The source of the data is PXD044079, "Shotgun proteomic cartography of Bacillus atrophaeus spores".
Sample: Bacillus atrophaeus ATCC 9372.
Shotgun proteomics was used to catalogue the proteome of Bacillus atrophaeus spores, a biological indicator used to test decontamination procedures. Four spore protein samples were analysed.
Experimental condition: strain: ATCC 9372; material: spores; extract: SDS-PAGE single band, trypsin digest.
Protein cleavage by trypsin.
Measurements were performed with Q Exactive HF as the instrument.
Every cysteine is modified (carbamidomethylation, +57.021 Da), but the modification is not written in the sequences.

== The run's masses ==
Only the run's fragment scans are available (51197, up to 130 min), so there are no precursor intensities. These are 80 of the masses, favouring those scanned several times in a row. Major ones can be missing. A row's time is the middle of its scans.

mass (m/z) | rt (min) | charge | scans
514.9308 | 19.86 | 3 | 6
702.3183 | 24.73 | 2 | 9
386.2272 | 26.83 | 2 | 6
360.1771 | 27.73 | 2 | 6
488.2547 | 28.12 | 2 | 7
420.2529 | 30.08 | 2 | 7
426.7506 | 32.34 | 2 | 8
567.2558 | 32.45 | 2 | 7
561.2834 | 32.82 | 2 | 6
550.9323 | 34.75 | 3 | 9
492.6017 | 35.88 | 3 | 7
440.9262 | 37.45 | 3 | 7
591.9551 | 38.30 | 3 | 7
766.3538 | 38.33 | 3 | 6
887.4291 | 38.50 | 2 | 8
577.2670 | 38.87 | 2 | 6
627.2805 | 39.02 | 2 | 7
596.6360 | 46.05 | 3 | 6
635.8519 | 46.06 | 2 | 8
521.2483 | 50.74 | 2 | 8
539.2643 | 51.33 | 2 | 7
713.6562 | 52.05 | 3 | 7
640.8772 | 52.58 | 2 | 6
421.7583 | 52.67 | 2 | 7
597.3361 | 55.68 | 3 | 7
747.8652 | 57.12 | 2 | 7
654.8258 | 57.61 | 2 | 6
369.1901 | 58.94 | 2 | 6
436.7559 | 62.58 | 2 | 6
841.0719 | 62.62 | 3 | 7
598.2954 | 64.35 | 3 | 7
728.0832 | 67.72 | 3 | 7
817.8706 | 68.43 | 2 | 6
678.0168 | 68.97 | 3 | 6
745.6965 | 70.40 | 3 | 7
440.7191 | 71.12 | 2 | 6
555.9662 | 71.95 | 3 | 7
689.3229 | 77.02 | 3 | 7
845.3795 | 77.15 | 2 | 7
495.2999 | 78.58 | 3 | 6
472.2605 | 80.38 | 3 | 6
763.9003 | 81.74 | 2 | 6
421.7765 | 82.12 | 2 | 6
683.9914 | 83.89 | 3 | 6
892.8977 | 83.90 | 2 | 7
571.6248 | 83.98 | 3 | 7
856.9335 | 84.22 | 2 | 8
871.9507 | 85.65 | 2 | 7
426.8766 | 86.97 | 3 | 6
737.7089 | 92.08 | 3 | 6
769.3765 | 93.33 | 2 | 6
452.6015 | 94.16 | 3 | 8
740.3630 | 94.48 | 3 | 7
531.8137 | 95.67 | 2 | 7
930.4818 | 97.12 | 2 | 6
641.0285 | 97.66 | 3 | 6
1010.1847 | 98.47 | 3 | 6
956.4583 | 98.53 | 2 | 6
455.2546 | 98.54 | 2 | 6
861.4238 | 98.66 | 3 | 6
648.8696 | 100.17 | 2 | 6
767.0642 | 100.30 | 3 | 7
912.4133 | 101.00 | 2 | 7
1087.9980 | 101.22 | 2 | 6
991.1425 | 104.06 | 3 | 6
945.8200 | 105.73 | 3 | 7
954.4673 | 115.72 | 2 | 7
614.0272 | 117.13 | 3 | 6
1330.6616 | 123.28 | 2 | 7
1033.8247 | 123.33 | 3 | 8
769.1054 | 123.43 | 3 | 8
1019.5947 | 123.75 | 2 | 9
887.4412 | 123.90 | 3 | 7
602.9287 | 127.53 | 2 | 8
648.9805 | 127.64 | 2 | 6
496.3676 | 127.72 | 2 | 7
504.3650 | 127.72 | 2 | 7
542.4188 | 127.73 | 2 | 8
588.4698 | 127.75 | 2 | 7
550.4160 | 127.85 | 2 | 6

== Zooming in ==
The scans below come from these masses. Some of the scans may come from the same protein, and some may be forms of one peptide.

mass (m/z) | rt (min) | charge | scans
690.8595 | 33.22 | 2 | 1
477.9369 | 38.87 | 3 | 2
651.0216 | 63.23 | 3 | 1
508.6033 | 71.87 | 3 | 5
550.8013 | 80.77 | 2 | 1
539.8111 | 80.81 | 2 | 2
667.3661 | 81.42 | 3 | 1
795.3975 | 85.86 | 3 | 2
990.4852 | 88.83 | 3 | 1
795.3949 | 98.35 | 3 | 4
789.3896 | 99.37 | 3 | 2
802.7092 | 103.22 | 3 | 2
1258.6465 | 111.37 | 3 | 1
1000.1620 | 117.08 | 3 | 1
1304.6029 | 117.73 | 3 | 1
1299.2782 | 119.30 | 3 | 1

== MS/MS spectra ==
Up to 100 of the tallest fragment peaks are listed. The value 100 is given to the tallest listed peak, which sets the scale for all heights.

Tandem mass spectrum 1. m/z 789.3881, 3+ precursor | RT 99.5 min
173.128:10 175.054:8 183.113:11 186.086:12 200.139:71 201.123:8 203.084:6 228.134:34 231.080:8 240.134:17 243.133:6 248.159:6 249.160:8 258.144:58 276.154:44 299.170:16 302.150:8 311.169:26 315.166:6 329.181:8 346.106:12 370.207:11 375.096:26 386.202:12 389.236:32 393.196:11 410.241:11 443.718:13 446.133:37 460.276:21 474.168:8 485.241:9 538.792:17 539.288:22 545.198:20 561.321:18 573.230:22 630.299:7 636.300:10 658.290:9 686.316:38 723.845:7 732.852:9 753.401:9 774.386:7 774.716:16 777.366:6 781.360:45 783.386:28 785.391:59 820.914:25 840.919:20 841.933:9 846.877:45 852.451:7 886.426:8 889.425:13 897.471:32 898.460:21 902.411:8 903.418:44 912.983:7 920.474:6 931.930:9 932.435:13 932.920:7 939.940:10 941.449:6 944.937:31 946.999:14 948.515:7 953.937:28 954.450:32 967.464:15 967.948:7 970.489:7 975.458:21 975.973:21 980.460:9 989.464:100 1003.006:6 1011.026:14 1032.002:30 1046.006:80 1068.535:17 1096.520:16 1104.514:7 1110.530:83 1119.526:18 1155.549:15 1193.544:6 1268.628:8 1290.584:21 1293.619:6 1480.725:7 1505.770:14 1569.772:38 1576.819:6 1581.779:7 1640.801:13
Assignment: M(ox)T(-h2o)DGAVLVTTSTDRDMITALEK - 80% or M(ox)TD(-h2o)GAVLVTTSTDRDMITALEK - 10%
The doubt is over which residue is modified.
From: Pyruvate kinase (BATR1942_12375, A0ABM5M011)
Matched peaks, assuming the first:
173.128  internal VT-CO
183.113  internal VT-H2O
201.123  internal VT
203.084  a2
228.134  internal GAV
231.080  b2
243.133  internal LE
258.144  y2-H2O
276.154  y2
346.106  b3
389.236  y3
460.276  y4
474.168  b5
538.792  y9(2+)
561.321  y5
573.230  b6
686.316  b7
723.845  b14(2+)
781.360  b15(2+)
783.386  precursor-H2O(3+)
785.391  b8
840.919  y15(2+)
846.877  b16(2+)
886.426  b9
897.471  y16(2+)
903.418  b17(2+)
920.474  y8
944.937  b18-H2O(2+)
946.999  y17(2+)
953.937  b18(2+)
980.460  b19-H2O(2+)
989.464  b19(2+)
1011.026  y19(2+)
1046.006  b20(2+)
1068.535  y20(2+)
1110.530  b21(2+)
1290.584  b13
1480.725  y13
1581.779  y14

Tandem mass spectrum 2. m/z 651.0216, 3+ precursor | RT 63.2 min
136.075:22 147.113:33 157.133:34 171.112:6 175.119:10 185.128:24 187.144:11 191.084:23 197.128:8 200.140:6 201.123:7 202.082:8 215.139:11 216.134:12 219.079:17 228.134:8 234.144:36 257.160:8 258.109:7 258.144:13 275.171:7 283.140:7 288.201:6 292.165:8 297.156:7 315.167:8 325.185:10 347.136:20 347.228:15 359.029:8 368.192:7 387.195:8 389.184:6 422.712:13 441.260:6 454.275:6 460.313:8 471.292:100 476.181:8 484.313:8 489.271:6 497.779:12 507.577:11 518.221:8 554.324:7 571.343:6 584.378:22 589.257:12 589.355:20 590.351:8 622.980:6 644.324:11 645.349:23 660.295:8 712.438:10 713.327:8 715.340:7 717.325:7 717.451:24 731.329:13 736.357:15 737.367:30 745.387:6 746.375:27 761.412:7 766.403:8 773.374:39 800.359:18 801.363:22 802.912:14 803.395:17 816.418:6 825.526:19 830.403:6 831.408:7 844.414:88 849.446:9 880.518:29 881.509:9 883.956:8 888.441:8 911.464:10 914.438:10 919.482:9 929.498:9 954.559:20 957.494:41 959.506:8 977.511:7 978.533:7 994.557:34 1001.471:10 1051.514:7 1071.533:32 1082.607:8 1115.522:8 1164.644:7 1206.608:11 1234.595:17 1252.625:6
Assignment: IASRSEEALNYKEILSK - 99%
From: Pyruvate kinase (BATR1942_12375, A0ABM5M011)
Matched peaks:
136.075  immonium Y
147.113  y1
157.133  a2
185.128  b2
200.140  internal LN-CO
201.123  internal LS
216.134  y2-H2O
228.134  internal LN
234.144  y2
258.144  internal KE
292.165  internal YK
347.228  y3
387.195  b7(2+)
422.712  b8(2+)
460.313  y4
484.313  internal KEIL
489.271  y8-NH3(2+)
497.779  y8(2+)
554.324  y9(2+)
571.343  y5-H2O
589.355  y5
644.324  b6
645.349  precursor-NH3(3+)
717.451  y6
737.367  b13-H2O(2+)
745.387  a7
746.375  b13(2+)
773.374  b7
802.912  b14(2+)
816.418  a8
844.414  b8
880.518  y7
883.956  y15(2+)
919.482  y16(2+)
929.498  a9
957.494  b9
994.557  y8
1071.533  b10
1206.608  a11
1234.595  b11
Likely interfering peptide: M(ox)AQELQIPVQK (2+), giving b2 219.079, y2 275.171, b3 347.136, y4 471.292, b4 476.181, y5 584.378, y6 712.438, b6 717.325, b7 830.403, y8 954.559

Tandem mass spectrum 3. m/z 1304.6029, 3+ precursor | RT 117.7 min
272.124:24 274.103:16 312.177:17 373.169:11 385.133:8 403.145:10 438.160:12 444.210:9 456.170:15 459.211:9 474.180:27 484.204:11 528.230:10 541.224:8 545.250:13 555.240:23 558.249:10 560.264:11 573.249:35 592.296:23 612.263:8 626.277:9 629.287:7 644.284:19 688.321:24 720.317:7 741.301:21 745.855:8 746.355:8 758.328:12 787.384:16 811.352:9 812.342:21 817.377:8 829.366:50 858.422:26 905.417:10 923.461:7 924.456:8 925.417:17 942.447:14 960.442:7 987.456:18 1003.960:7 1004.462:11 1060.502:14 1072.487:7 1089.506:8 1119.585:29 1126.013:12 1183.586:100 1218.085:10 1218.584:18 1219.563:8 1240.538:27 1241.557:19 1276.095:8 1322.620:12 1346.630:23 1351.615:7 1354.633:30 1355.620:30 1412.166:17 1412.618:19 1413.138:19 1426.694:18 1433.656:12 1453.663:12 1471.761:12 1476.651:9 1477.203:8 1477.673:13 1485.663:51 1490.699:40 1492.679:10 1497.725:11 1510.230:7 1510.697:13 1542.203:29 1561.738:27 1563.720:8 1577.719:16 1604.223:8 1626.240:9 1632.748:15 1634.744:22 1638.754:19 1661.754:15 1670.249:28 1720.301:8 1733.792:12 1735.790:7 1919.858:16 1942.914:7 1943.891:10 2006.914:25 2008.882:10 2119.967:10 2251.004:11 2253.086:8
Assignment: AEASDVANAIFDGTDAIMLSGETAAGSYPVEAVQTM(ox)HR - 99%
From: Pyruvate kinase (BATR1942_12375, A0ABM5M011)
Matched peaks:
272.124  b3
274.103  internal ASD
312.177  y2
373.169  internal ASDV
403.145  internal EASD
456.170  b5-H2O
459.211  y3
474.180  b5
545.250  a6
555.240  b6-H2O
560.264  y4
573.249  b6
592.296  y10(2+)
626.277  b7-H2O
644.284  b7
688.321  y5
741.301  b8-NH3
745.855  y13(2+)
746.355  y13(2+) iso1
758.328  b8
787.384  y6
811.352  b9-H2O
812.342  b9-NH3
829.366  b9
858.422  y7
923.461  y8-CH4SO
924.456  y8-CH4SO iso1
925.417  b10-NH3
942.447  b10
960.442  y18(2+)
987.456  y8
1003.960  y19(2+)
1004.462  y19(2+) iso1
1060.502  y20(2+)
1072.487  b11-NH3
1089.506  b11
1119.585  y10-CH4SO
1126.013  y21(2+)
1183.586  y10
1218.085  y23(2+)
1218.584  y23(2+) iso1
1346.630  y11
1354.633  y26(2+)
1412.166  y27(2+)
1426.694  y13-CH4SO
1433.656  y12
1476.651  y28-H2O(2+)
1485.663  y28(2+)
1490.699  y13
1542.203  y29(2+)
1561.738  y14
1577.719  y30(2+)
1626.240  y31-NH3(2+)
1632.748  y15
1634.744  y31(2+)
1661.754  b17
1670.249  y32(2+)
1733.792  y16
1919.858  y18
1942.914  y19-CH4SO
2006.914  y19
2119.967  y20
2251.004  y21

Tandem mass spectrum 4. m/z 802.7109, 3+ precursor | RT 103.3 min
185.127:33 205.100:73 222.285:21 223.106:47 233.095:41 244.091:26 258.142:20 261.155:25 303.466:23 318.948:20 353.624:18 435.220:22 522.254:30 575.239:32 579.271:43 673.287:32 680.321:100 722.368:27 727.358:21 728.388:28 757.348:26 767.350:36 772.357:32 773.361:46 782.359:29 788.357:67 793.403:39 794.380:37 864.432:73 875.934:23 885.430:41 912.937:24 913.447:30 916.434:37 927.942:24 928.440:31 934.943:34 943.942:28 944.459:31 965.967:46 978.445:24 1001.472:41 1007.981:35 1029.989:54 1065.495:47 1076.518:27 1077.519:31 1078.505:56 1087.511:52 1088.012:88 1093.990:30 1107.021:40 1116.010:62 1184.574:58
Assignment: MTDGAVLVTTSTDRDMITALEK + a calcium ion in place of two protons (+37.947 Da) (site open) - 40% or none of these - 60%
From: Pyruvate kinase (BATR1942_12375, A0ABM5M011), if the peptide is right
Matched peaks:
205.100  a2
233.095  b2
244.091  internal DGA
575.239  b6
773.361  b15-H2O(2+)
782.359  b15(2+)
916.434  y16(2+)
965.967  y17(2+)
1001.472  y18(2+)
1029.989  y19(2+)
1076.518  b11
1077.519  b11 iso1
1078.505  y20-H2O(2+)
1087.511  y20(2+)
1088.012  y20(2+) iso1

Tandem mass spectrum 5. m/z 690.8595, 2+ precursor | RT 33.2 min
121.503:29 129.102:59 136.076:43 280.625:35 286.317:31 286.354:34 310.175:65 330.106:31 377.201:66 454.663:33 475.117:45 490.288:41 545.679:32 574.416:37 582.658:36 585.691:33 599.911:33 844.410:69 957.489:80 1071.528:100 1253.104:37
Against scan 2, the neutral mass is about 570.34 Da lighter. Recurring here: scan 2's b8, b9 and b10. Shifted by that mass: scan 2's y7 to 310.175 (y2 here).
Assignment: IASRSEEALNYK - 90%
From: Pyruvate kinase (BATR1942_12375, A0ABM5M011)
Matched peaks:
129.102  y1-H2O
136.076  immonium Y
310.175  y2
844.410  b8
957.489  b9
1071.528  b10

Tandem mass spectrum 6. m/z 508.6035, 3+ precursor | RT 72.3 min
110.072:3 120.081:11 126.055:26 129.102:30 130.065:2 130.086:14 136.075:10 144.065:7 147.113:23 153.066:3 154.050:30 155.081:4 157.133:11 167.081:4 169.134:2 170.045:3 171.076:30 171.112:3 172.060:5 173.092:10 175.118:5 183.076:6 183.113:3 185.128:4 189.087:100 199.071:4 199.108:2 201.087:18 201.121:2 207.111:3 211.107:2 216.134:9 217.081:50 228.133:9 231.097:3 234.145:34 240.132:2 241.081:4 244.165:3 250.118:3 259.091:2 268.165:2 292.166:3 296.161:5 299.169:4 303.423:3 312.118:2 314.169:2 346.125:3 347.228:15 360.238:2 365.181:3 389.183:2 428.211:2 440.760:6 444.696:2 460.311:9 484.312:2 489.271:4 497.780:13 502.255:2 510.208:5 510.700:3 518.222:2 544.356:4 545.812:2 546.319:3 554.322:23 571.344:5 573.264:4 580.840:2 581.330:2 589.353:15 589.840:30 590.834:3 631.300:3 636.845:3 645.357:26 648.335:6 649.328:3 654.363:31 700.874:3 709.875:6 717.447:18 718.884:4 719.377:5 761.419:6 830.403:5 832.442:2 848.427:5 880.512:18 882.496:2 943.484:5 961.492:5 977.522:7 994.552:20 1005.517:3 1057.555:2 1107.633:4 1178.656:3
Against scan 2, this peptide measures about 427.25 Da lighter. Recurring here: scan 2's y3, y4, y5, y6, y7, y8, y8(2+) and y9(2+). Moved by the same mass: that scan's b7 to 346.125 (b3 here).
Assignment: SEEALNYKEILSK - 99%
From: Pyruvate kinase (BATR1942_12375, A0ABM5M011)
Matched peaks:
129.102  y1-H2O
130.086  y1-NH3
136.075  immonium Y
147.113  y1
157.133  internal AL-CO
173.092  internal EA-CO
183.076  internal EA-H2O
183.113  internal LS-H2O
185.128  internal AL
189.087  a2
199.071  b2-H2O
201.087  internal EA
201.121  internal LS
216.134  y2-H2O
217.081  b2
228.133  internal LN
231.097  internal EE-CO
234.145  y2
241.081  internal EE-H2O
259.091  internal EE
292.166  internal YK
296.161  internal EAL-H2O
299.169  internal ALN
314.169  internal EAL
346.125  b3
347.228  y3
428.211  internal EALN
440.760  y7(2+)
460.311  y4
484.312  internal KEIL
489.271  y8-NH3(2+)
497.780  y8(2+)
545.812  y9-NH3(2+)
554.322  y9(2+)
571.344  y5-H2O
580.840  y10-H2O(2+)
581.330  y10-NH3(2+)
589.353  y5
589.840  y10(2+)
645.357  y11-H2O(2+)
654.363  y11(2+)
709.875  y12-H2O(2+)
717.447  y6
718.884  y12(2+)
880.512  y7
977.522  y8-NH3
994.552  y8
1107.633  y9

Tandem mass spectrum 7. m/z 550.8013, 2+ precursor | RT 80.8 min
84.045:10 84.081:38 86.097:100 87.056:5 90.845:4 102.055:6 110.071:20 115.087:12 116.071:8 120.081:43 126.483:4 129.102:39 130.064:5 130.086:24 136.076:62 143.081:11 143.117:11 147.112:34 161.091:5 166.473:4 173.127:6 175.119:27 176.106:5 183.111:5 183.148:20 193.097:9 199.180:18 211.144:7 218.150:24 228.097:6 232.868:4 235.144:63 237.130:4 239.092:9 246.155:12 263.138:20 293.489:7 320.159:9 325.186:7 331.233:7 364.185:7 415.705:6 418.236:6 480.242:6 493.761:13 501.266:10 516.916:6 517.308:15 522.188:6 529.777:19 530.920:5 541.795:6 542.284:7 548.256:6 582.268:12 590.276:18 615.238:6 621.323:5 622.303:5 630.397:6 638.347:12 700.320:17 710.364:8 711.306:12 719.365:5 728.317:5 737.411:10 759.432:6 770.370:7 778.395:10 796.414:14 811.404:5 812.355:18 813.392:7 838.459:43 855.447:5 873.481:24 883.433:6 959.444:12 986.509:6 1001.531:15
Assignment: VYTVGDIIAK with a sodium ion in place of a proton (+21.982 Da) (unlocalised) - 90%
From: Pyruvate kinase (BATR1942_12375, A0ABM5M011)
Matched peaks:
84.081  immonium K-NH3
86.097  immonium L/I
129.102  y1-H2O
130.086  y1-NH3
136.076  immonium Y
147.112  y1
218.150  y2
235.144  a2
263.138  b2
331.233  y3
364.185  b3
501.266  y9(2+)
541.795  precursor-H2O(2+)
542.284  precursor-NH3(2+)
621.323  y6-NH3
638.347  y6
737.411  y7
770.370  b7
838.459  y8
1001.531  y9

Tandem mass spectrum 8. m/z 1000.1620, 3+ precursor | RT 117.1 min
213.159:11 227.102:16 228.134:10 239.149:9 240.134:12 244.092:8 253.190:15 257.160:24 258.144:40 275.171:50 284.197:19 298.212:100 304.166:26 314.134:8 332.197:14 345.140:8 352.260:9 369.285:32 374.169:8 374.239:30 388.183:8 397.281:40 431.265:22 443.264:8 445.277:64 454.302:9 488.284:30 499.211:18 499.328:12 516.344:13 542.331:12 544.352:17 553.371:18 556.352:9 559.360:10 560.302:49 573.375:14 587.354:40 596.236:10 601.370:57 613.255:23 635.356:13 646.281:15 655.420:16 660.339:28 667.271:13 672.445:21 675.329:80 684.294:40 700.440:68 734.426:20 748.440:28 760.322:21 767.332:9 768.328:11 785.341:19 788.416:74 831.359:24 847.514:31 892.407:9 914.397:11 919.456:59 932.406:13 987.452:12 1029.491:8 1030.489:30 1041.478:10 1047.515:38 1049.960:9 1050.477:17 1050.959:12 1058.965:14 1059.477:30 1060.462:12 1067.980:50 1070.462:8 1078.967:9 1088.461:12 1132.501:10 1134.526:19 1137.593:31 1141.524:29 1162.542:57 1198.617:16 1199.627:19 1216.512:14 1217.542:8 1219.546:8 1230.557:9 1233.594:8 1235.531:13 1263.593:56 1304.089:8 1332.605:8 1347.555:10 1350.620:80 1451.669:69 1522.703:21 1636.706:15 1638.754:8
Assignment: LALVFGVFP(ox)ESGQNATSTDQMLDDAVQK at M+1 - 90%
From: Pyruvate kinase (BATR1942_12375, A0ABM5M011)
Matched peaks:
213.159  internal LV
228.134  internal VQ
244.092  internal DQ
257.160  y2-H2O
258.144  y2-NH3
275.171  y2
284.197  internal ALV
298.212  b3
304.166  internal VFG
345.140  internal TDQ
369.285  a4
374.169  internal NATS
374.239  y3
397.281  b4
431.265  internal ALVF
445.277  y4
544.352  b5
560.302  y5
573.375  a6
601.370  b6
672.445  a7
675.329  y6
700.440  b7
788.416  y7
847.514  b8
919.456  y8
1030.489  y9-NH3
1047.515  y9
1162.542  y10
1263.593  y11
1332.605  y12-H2O
1350.620  y12
1451.669  y13
1522.703  y14

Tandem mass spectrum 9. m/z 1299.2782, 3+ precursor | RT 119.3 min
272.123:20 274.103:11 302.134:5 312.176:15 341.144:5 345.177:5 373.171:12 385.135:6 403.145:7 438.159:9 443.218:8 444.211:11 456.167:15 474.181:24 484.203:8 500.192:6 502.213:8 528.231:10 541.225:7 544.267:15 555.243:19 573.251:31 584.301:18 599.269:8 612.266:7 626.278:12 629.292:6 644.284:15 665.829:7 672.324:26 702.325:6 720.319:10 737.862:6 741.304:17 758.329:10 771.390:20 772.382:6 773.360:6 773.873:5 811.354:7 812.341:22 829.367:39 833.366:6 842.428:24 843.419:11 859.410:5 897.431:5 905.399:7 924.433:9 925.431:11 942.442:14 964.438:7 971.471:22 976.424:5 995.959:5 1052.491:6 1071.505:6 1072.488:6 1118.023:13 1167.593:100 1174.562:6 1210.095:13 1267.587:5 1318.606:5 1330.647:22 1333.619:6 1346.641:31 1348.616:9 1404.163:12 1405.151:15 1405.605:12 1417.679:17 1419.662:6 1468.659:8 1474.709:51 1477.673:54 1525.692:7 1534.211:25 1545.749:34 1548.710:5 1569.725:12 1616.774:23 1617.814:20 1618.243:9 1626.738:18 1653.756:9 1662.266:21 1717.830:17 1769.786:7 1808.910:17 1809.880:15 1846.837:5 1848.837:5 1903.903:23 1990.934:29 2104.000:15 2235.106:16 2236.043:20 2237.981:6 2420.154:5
Relative to scan 3, this peptide measures about 15.97 Da lighter. The peaks in common include scan 3's b3, b5, b6, b7, b8, b9, b10 and y2. Moved by the same mass, divided by the ion's charge: that scan's y7 to 842.428, y8 to 971.471, y10 to 1167.593, y10(2+) to 584.301, y11 to 1330.647.
Assignment: AEASDVANAIFDGTDAIMLSGETAAGSYPVEAVQTMHR - 99%
From: Pyruvate kinase (BATR1942_12375, A0ABM5M011)
Matched peaks:
272.123  b3
274.103  internal ASD
302.134  internal SDV
312.176  y2
341.144  b4-H2O
373.171  internal ASDV
403.145  internal EASD
443.218  y3
456.167  b5-H2O
474.181  b5
544.267  y4
555.243  b6-H2O
573.251  b6
584.301  y10(2+)
626.278  b7-H2O
644.284  b7
665.829  y11(2+)
672.324  y5
737.862  y13(2+)
741.304  b8-NH3
758.329  b8
771.390  y6
811.354  b9-H2O
812.341  b9-NH3
829.367  b9
842.428  y7
859.410  y16(2+)
924.433  b10-H2O
925.431  b10-NH3
942.442  b10
971.471  y8
995.959  y19(2+)
1052.491  y20(2+)
1071.505  b11-H2O
1072.488  b11-NH3
1118.023  y21(2+)
1167.593  y10
1174.562  y22(2+)
1210.095  y23(2+)
1267.587  y24(2+)
1330.647  y11
1346.641  y26(2+)
1404.163  y27(2+)
1417.679  y12
1468.659  y28-H2O(2+)
1474.709  y13
1477.673  b15
1525.692  y29-NH3(2+)
1534.211  y29(2+)
1545.749  y14
1548.710  b16
1569.725  y30(2+)
1616.774  y15
1618.243  y31-NH3(2+)
1626.738  y31(2+)
1653.756  y32-NH3(2+)
1662.266  y32(2+)
1717.830  y16
1903.903  y18
1990.934  y19
2104.000  y20

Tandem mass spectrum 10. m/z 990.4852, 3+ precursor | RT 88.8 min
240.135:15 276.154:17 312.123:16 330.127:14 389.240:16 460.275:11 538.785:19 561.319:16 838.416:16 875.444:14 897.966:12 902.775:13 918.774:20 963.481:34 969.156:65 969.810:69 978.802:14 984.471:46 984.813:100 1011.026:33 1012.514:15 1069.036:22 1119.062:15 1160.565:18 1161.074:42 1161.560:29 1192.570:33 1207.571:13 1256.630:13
Assignment: EAEQKM(ox)TDGAVLVTTSTDRDMITALEK - 90%
From: Pyruvate kinase (BATR1942_12375, A0ABM5M011)
Matched peaks:
276.154  y2
312.123  b3-H2O
330.127  b3
389.240  y3
460.275  y4
538.785  y9(2+)
561.319  y5
984.471  precursor-H2O(3+)
984.813  precursor-NH3(3+)
1011.026  y19(2+)
1119.062  y21(2+)
1192.570  y22(2+)
1256.630  y23(2+)

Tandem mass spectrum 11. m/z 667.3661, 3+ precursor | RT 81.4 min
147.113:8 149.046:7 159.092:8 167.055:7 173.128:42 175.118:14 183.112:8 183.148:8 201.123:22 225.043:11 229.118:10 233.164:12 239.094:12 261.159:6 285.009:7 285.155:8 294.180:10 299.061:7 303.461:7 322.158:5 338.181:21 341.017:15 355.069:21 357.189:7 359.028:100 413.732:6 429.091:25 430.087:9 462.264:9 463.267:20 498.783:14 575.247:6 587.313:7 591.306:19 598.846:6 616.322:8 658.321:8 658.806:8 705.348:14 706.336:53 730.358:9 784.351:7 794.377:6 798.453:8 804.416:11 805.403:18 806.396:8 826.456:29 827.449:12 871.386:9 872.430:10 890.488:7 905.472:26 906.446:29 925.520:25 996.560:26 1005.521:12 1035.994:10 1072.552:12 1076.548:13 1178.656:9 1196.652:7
Assignment: YRPQAPIVAVTVNESISR - 99%
From: Pyruvate kinase (BATR1942_12375, A0ABM5M011)
Matched peaks:
175.118  y1
357.189  b6(2+)
413.732  b7(2+)
462.264  y4
463.267  b8(2+)
498.783  b9(2+)
591.306  y5
598.846  b11(2+)
616.322  b5
705.348  y6
804.416  y7
826.456  b7
905.472  y8
925.520  b8
996.560  b9
1178.656  b11-H2O

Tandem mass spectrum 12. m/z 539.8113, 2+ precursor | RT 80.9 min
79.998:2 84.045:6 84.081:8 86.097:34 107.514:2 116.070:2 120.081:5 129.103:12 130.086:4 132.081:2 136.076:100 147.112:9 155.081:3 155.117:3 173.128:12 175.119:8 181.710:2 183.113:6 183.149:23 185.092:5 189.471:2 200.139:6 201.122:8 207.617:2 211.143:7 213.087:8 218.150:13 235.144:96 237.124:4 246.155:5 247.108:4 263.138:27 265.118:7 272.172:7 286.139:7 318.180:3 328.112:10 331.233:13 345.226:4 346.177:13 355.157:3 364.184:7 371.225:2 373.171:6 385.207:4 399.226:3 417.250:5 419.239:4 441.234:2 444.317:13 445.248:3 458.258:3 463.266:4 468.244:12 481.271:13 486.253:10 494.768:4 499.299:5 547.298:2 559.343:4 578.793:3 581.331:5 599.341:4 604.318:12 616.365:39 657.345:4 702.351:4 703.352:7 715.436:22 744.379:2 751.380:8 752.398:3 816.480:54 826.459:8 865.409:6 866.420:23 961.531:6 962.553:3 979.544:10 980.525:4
Compared with scan 7, this peptide measures about 21.98 Da lighter. Shared peaks include scan 7's b2, b3, y1, y2 and y3. Moved by the same mass: scan 7's y6 to 616.365, y7 to 715.436, y8 to 816.480, y9 to 979.544.
Assignment: VYTVGDIIAK - 99%
From: Pyruvate kinase (BATR1942_12375, A0ABM5M011)
Matched peaks:
84.081  immonium K-NH3
86.097  immonium L/I
129.103  y1-H2O
130.086  y1-NH3
136.076  immonium Y
147.112  y1
200.139  y2-H2O
201.122  y2-NH3
218.150  y2
235.144  a2
237.124  internal YT-CO
247.108  internal YT-H2O
263.138  b2
265.118  internal YT
286.139  internal GDI
331.233  y3
346.177  b3-H2O
364.184  b3
373.171  internal TVGD
385.207  internal VGDI
399.226  internal GDII
444.317  y4
445.248  b4-H2O
481.271  y9-H2O(2+)
559.343  y5
599.341  y6-NH3
616.365  y6
715.436  y7
816.480  y8
961.531  y9-H2O
979.544  y9
Likely interfering peptide: DPDFGQFPR (2+), giving y1 175.119, b2 213.087, y2 272.172, b3 328.112, y3 419.239, y4 547.298, y5 604.318, y7 866.420

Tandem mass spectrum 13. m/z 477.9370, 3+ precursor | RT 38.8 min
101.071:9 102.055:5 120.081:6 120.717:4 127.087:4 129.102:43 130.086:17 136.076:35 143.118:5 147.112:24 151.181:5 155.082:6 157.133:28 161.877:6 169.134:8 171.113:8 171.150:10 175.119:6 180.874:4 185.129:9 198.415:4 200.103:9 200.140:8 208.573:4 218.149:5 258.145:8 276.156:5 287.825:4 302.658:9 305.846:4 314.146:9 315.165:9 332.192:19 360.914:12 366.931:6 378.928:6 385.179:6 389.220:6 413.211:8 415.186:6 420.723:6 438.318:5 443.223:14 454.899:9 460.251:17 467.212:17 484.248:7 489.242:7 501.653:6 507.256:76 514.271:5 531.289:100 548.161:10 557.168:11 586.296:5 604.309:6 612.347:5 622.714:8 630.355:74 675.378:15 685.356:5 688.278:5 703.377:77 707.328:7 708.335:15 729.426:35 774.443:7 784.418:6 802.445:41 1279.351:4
Assignment: KSAYGPVVVAQNAK - 99%
From: Pyruvate kinase (BATR1942_12375, A0ABM5M011)
Matched peaks:
101.071  immonium Q
127.087  internal GP-CO
129.102  y1-H2O
130.086  y1-NH3
136.076  immonium Y
143.118  internal VA-CO
147.112  y1
155.082  internal GP
171.113  internal VA
200.103  internal AQ
200.140  y2-H2O
218.149  y2
302.658  b6(2+)
314.146  internal AQN
315.165  y3-NH3
332.192  y3
413.211  internal VAQN
443.223  y4-NH3
460.251  y4
489.242  b5-H2O
507.256  b5
531.289  y5
586.296  b6-H2O
604.309  b6
630.355  y6
675.378  a7
703.377  b7
729.426  y7
802.445  b8

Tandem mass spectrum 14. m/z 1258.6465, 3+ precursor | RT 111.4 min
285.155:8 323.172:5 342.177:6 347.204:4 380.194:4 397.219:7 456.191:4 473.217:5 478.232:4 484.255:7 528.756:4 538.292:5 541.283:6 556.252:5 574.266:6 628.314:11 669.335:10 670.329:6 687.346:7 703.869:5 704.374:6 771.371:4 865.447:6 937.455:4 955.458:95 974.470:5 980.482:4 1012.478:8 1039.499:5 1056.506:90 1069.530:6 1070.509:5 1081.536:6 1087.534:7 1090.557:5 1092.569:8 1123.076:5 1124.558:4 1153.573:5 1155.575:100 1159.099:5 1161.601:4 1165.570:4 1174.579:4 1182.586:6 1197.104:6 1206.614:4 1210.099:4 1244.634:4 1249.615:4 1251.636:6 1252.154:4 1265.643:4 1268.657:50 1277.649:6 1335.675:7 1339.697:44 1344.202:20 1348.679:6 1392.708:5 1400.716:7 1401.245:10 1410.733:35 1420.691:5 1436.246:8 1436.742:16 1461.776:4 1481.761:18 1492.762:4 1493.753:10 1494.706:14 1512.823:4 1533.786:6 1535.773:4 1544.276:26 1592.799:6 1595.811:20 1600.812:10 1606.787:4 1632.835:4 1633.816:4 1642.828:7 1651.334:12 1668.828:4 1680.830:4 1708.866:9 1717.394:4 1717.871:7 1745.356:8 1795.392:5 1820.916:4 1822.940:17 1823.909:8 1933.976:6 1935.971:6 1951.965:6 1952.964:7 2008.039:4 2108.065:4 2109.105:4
Assignment: GQVGMTITDAIGQSVAHTAINLNAAAIVTPTESGHTAR - 99%
From: Pyruvate kinase (BATR1942_12375, A0ABM5M011)
Matched peaks:
285.155  b3
342.177  b4
347.204  y3
456.191  b5-NH3
473.217  b5
478.232  y9(2+)
484.255  y4
528.756  y10(2+)
541.283  y5
556.252  b6-H2O
574.266  b6
628.314  y6
669.335  b7-H2O
670.329  b7-NH3
687.346  b7
771.371  b8-NH3
937.455  y9-H2O
955.458  y9
974.470  b10
1039.499  y10-NH3
1056.506  y10
1069.530  b11-H2O
1070.509  b11-NH3
1081.536  b22-NH3(2+)
1087.534  b11
1123.076  y22(2+)
1155.575  y11
1182.586  b24(2+)
1244.634  b26-H2O(2+)
1251.636  y25(2+)
1268.657  y12
1335.675  y27-NH3(2+)
1339.697  y13
1344.202  y27(2+)
1392.708  y14-H2O
1400.716  y28(2+)
1401.245  b29-H2O(2+)
1410.733  y14
1436.246  y29(2+)
1436.742  y29(2+) iso1
1481.761  y15
1493.753  y30(2+)
1535.773  y31-NH3(2+)
1544.276  y31(2+)
1595.811  y16
1600.812  y32(2+)
1642.828  y33-NH3(2+)
1651.334  y33(2+)
1708.866  y17
1820.916  b19-H2O
1822.940  y18
1933.976  b20-H2O
1951.965  b20
1952.964  b20 iso1

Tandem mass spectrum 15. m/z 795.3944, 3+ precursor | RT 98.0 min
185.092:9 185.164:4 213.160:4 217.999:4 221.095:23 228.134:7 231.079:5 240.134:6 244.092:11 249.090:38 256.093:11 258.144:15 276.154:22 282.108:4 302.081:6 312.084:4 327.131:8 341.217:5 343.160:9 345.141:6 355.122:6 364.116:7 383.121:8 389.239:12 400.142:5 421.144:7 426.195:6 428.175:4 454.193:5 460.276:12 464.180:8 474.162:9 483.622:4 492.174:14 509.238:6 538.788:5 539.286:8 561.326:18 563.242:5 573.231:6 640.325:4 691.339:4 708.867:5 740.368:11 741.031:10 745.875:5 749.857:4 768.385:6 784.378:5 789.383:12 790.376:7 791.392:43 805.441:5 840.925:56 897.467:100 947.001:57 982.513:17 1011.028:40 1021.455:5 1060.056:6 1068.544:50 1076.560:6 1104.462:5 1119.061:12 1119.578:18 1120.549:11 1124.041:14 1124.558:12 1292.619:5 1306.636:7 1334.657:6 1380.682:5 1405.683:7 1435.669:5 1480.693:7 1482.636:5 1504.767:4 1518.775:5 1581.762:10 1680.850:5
Compared with scan 10, the neutral mass is about 585.27 Da lighter. The peaks in common include that scan's y2, y3, y4, y5, y9(2+), y19(2+) and y21(2+).
Assignment: M(ox)TDGAVLVTTSTDRDMITALEK - 99%
From: Pyruvate kinase (BATR1942_12375, A0ABM5M011)
Matched peaks:
185.092  b2-CH4SO
185.164  internal VL-CO
213.160  internal VL
221.095  a2
228.134  internal GAV
231.079  b2-H2O
244.092  internal DGA
249.090  b2
258.144  y2-H2O
276.154  y2
341.217  internal GAVL
343.160  internal DGAV
345.141  internal TDGA
364.116  b3
389.239  y3
421.144  b4
428.175  b5-CH4SO
460.276  y4
464.180  a5
474.162  b5-H2O
492.174  b5
538.788  y9(2+)
561.326  y5
573.231  b6-H2O
640.325  b7-CH4SO
789.383  precursor-H2O(3+)
790.376  b15(2+)
791.392  y14(2+)
805.441  y7
840.925  y15(2+)
897.467  y16(2+)
947.001  y17(2+)
982.513  y18(2+)
1011.028  y19(2+)
1068.544  y20(2+)
1076.560  y9
1119.061  y21(2+)
1581.762  y14
1680.850  y15

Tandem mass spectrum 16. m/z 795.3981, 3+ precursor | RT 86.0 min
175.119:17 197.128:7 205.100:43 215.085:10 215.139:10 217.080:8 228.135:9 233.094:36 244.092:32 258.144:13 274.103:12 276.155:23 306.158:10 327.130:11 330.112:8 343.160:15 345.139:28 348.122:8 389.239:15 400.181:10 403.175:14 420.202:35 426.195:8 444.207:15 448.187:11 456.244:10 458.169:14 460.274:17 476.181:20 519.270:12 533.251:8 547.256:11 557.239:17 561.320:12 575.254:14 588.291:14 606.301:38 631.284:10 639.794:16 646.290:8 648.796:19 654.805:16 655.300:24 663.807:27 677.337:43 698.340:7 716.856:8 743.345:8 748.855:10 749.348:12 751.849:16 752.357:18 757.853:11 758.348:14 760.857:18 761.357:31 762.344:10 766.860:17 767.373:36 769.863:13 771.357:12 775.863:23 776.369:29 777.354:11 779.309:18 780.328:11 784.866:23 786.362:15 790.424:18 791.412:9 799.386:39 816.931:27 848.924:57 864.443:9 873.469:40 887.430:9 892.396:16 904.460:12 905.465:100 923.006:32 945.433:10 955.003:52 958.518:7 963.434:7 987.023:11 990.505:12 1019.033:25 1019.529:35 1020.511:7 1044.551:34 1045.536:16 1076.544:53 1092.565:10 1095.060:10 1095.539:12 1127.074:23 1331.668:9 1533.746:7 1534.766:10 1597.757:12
The same precursor as scan 15, but 12 min earlier. A modification may sit on another residue here, which would move the fragments between the two sites. Shared peaks include scan 15's y2, y3, y4 and y5.
Assignment: MTDGAVLVTTSTDRDM(ox)ITALEK - 99%
From: Pyruvate kinase (BATR1942_12375, A0ABM5M011)
Matched peaks:
205.100  a2
215.085  b2-H2O
228.135  internal GAV
233.094  b2
244.092  internal DGA
258.144  y2-H2O
274.103  internal TDG
276.155  y2
330.112  b3-H2O
343.160  internal DGAV
345.139  internal TDGA
348.122  b3
389.239  y3
448.187  a5
458.169  b5-H2O
460.274  y4
476.181  b5
547.256  a6
557.239  b6-H2O
561.320  y5
575.254  b6
698.340  y12(2+)
748.855  y13(2+)
799.386  y14(2+)
848.924  y15(2+)
873.469  y16-CH4SO(2+)
905.465  y16(2+)
923.006  y17-CH4SO(2+)
955.003  y17(2+)
958.518  y18-CH4SO(2+)
987.023  y19-CH4SO(2+)
990.505  y18(2+)
1019.033  y19(2+)
1019.529  y19(2+) iso1
1076.544  b11
1092.565  y9
1095.060  y21-CH4SO(2+)
1127.074  y21(2+)
1597.757  y14

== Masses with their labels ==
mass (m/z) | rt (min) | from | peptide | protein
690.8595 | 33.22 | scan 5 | IASRSEEALNYK | Pyruvate kinase (A0ABM5M011)
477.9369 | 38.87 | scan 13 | KSAYGPVVVAQNAK | Pyruvate kinase (A0ABM5M011)
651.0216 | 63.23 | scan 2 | IASRSEEALNYKEILSK | Pyruvate kinase (A0ABM5M011)
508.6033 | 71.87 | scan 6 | SEEALNYKEILSK | Pyruvate kinase (A0ABM5M011)
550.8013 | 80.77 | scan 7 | VYTVGDIIAK with a sodium ion in place of a proton (+21.982 Da); the site is not settled | Pyruvate kinase (A0ABM5M011)
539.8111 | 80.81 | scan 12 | VYTVGDIIAK | Pyruvate kinase (A0ABM5M011)
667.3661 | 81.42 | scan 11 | YRPQAPIVAVTVNESISR | Pyruvate kinase (A0ABM5M011)
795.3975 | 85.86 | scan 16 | MTDGAVLVTTSTDRDM(ox)ITALEK | Pyruvate kinase (A0ABM5M011)
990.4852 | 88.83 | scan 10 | EAEQKM(ox)TDGAVLVTTSTDRDMITALEK | Pyruvate kinase (A0ABM5M011)
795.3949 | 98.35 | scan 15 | M(ox)TDGAVLVTTSTDRDMITALEK | Pyruvate kinase (A0ABM5M011)
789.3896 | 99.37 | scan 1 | M(ox)T(-h2o)DGAVLVTTSTDRDMITALEK (site uncertain) | Pyruvate kinase (A0ABM5M011)
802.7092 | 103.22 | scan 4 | MTDGAVLVTTSTDRDMITALEK, carrying a calcium ion in place of two protons (+37.947 Da) at an undetermined site (only a guess) | Pyruvate kinase (A0ABM5M011), if the peptide is right
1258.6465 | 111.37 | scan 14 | GQVGMTITDAIGQSVAHTAINLNAAAIVTPTESGHTAR | Pyruvate kinase (A0ABM5M011)
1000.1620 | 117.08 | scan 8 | LALVFGVFP(ox)ESGQNATSTDQMLDDAVQK at M+1 | Pyruvate kinase (A0ABM5M011)
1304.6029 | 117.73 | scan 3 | AEASDVANAIFDGTDAIMLSGETAAGSYPVEAVQTM(ox)HR | Pyruvate kinase (A0ABM5M011)
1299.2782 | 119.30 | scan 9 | AEASDVANAIFDGTDAIMLSGETAAGSYPVEAVQTMHR | Pyruvate kinase (A0ABM5M011)

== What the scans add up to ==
- Scans 1, 2, 3, 5, 6, 7, 8, 9, 10, 11, 12, 13, 14, 15 and 16: 11 peptides of Pyruvate kinase (BATR1942_12375, A0ABM5M011). These scans cover residues 293-347, 350-387, 392-409, 411-438, 469-478 and 485-525 of its 585 residues. Scan 4 may belong here too.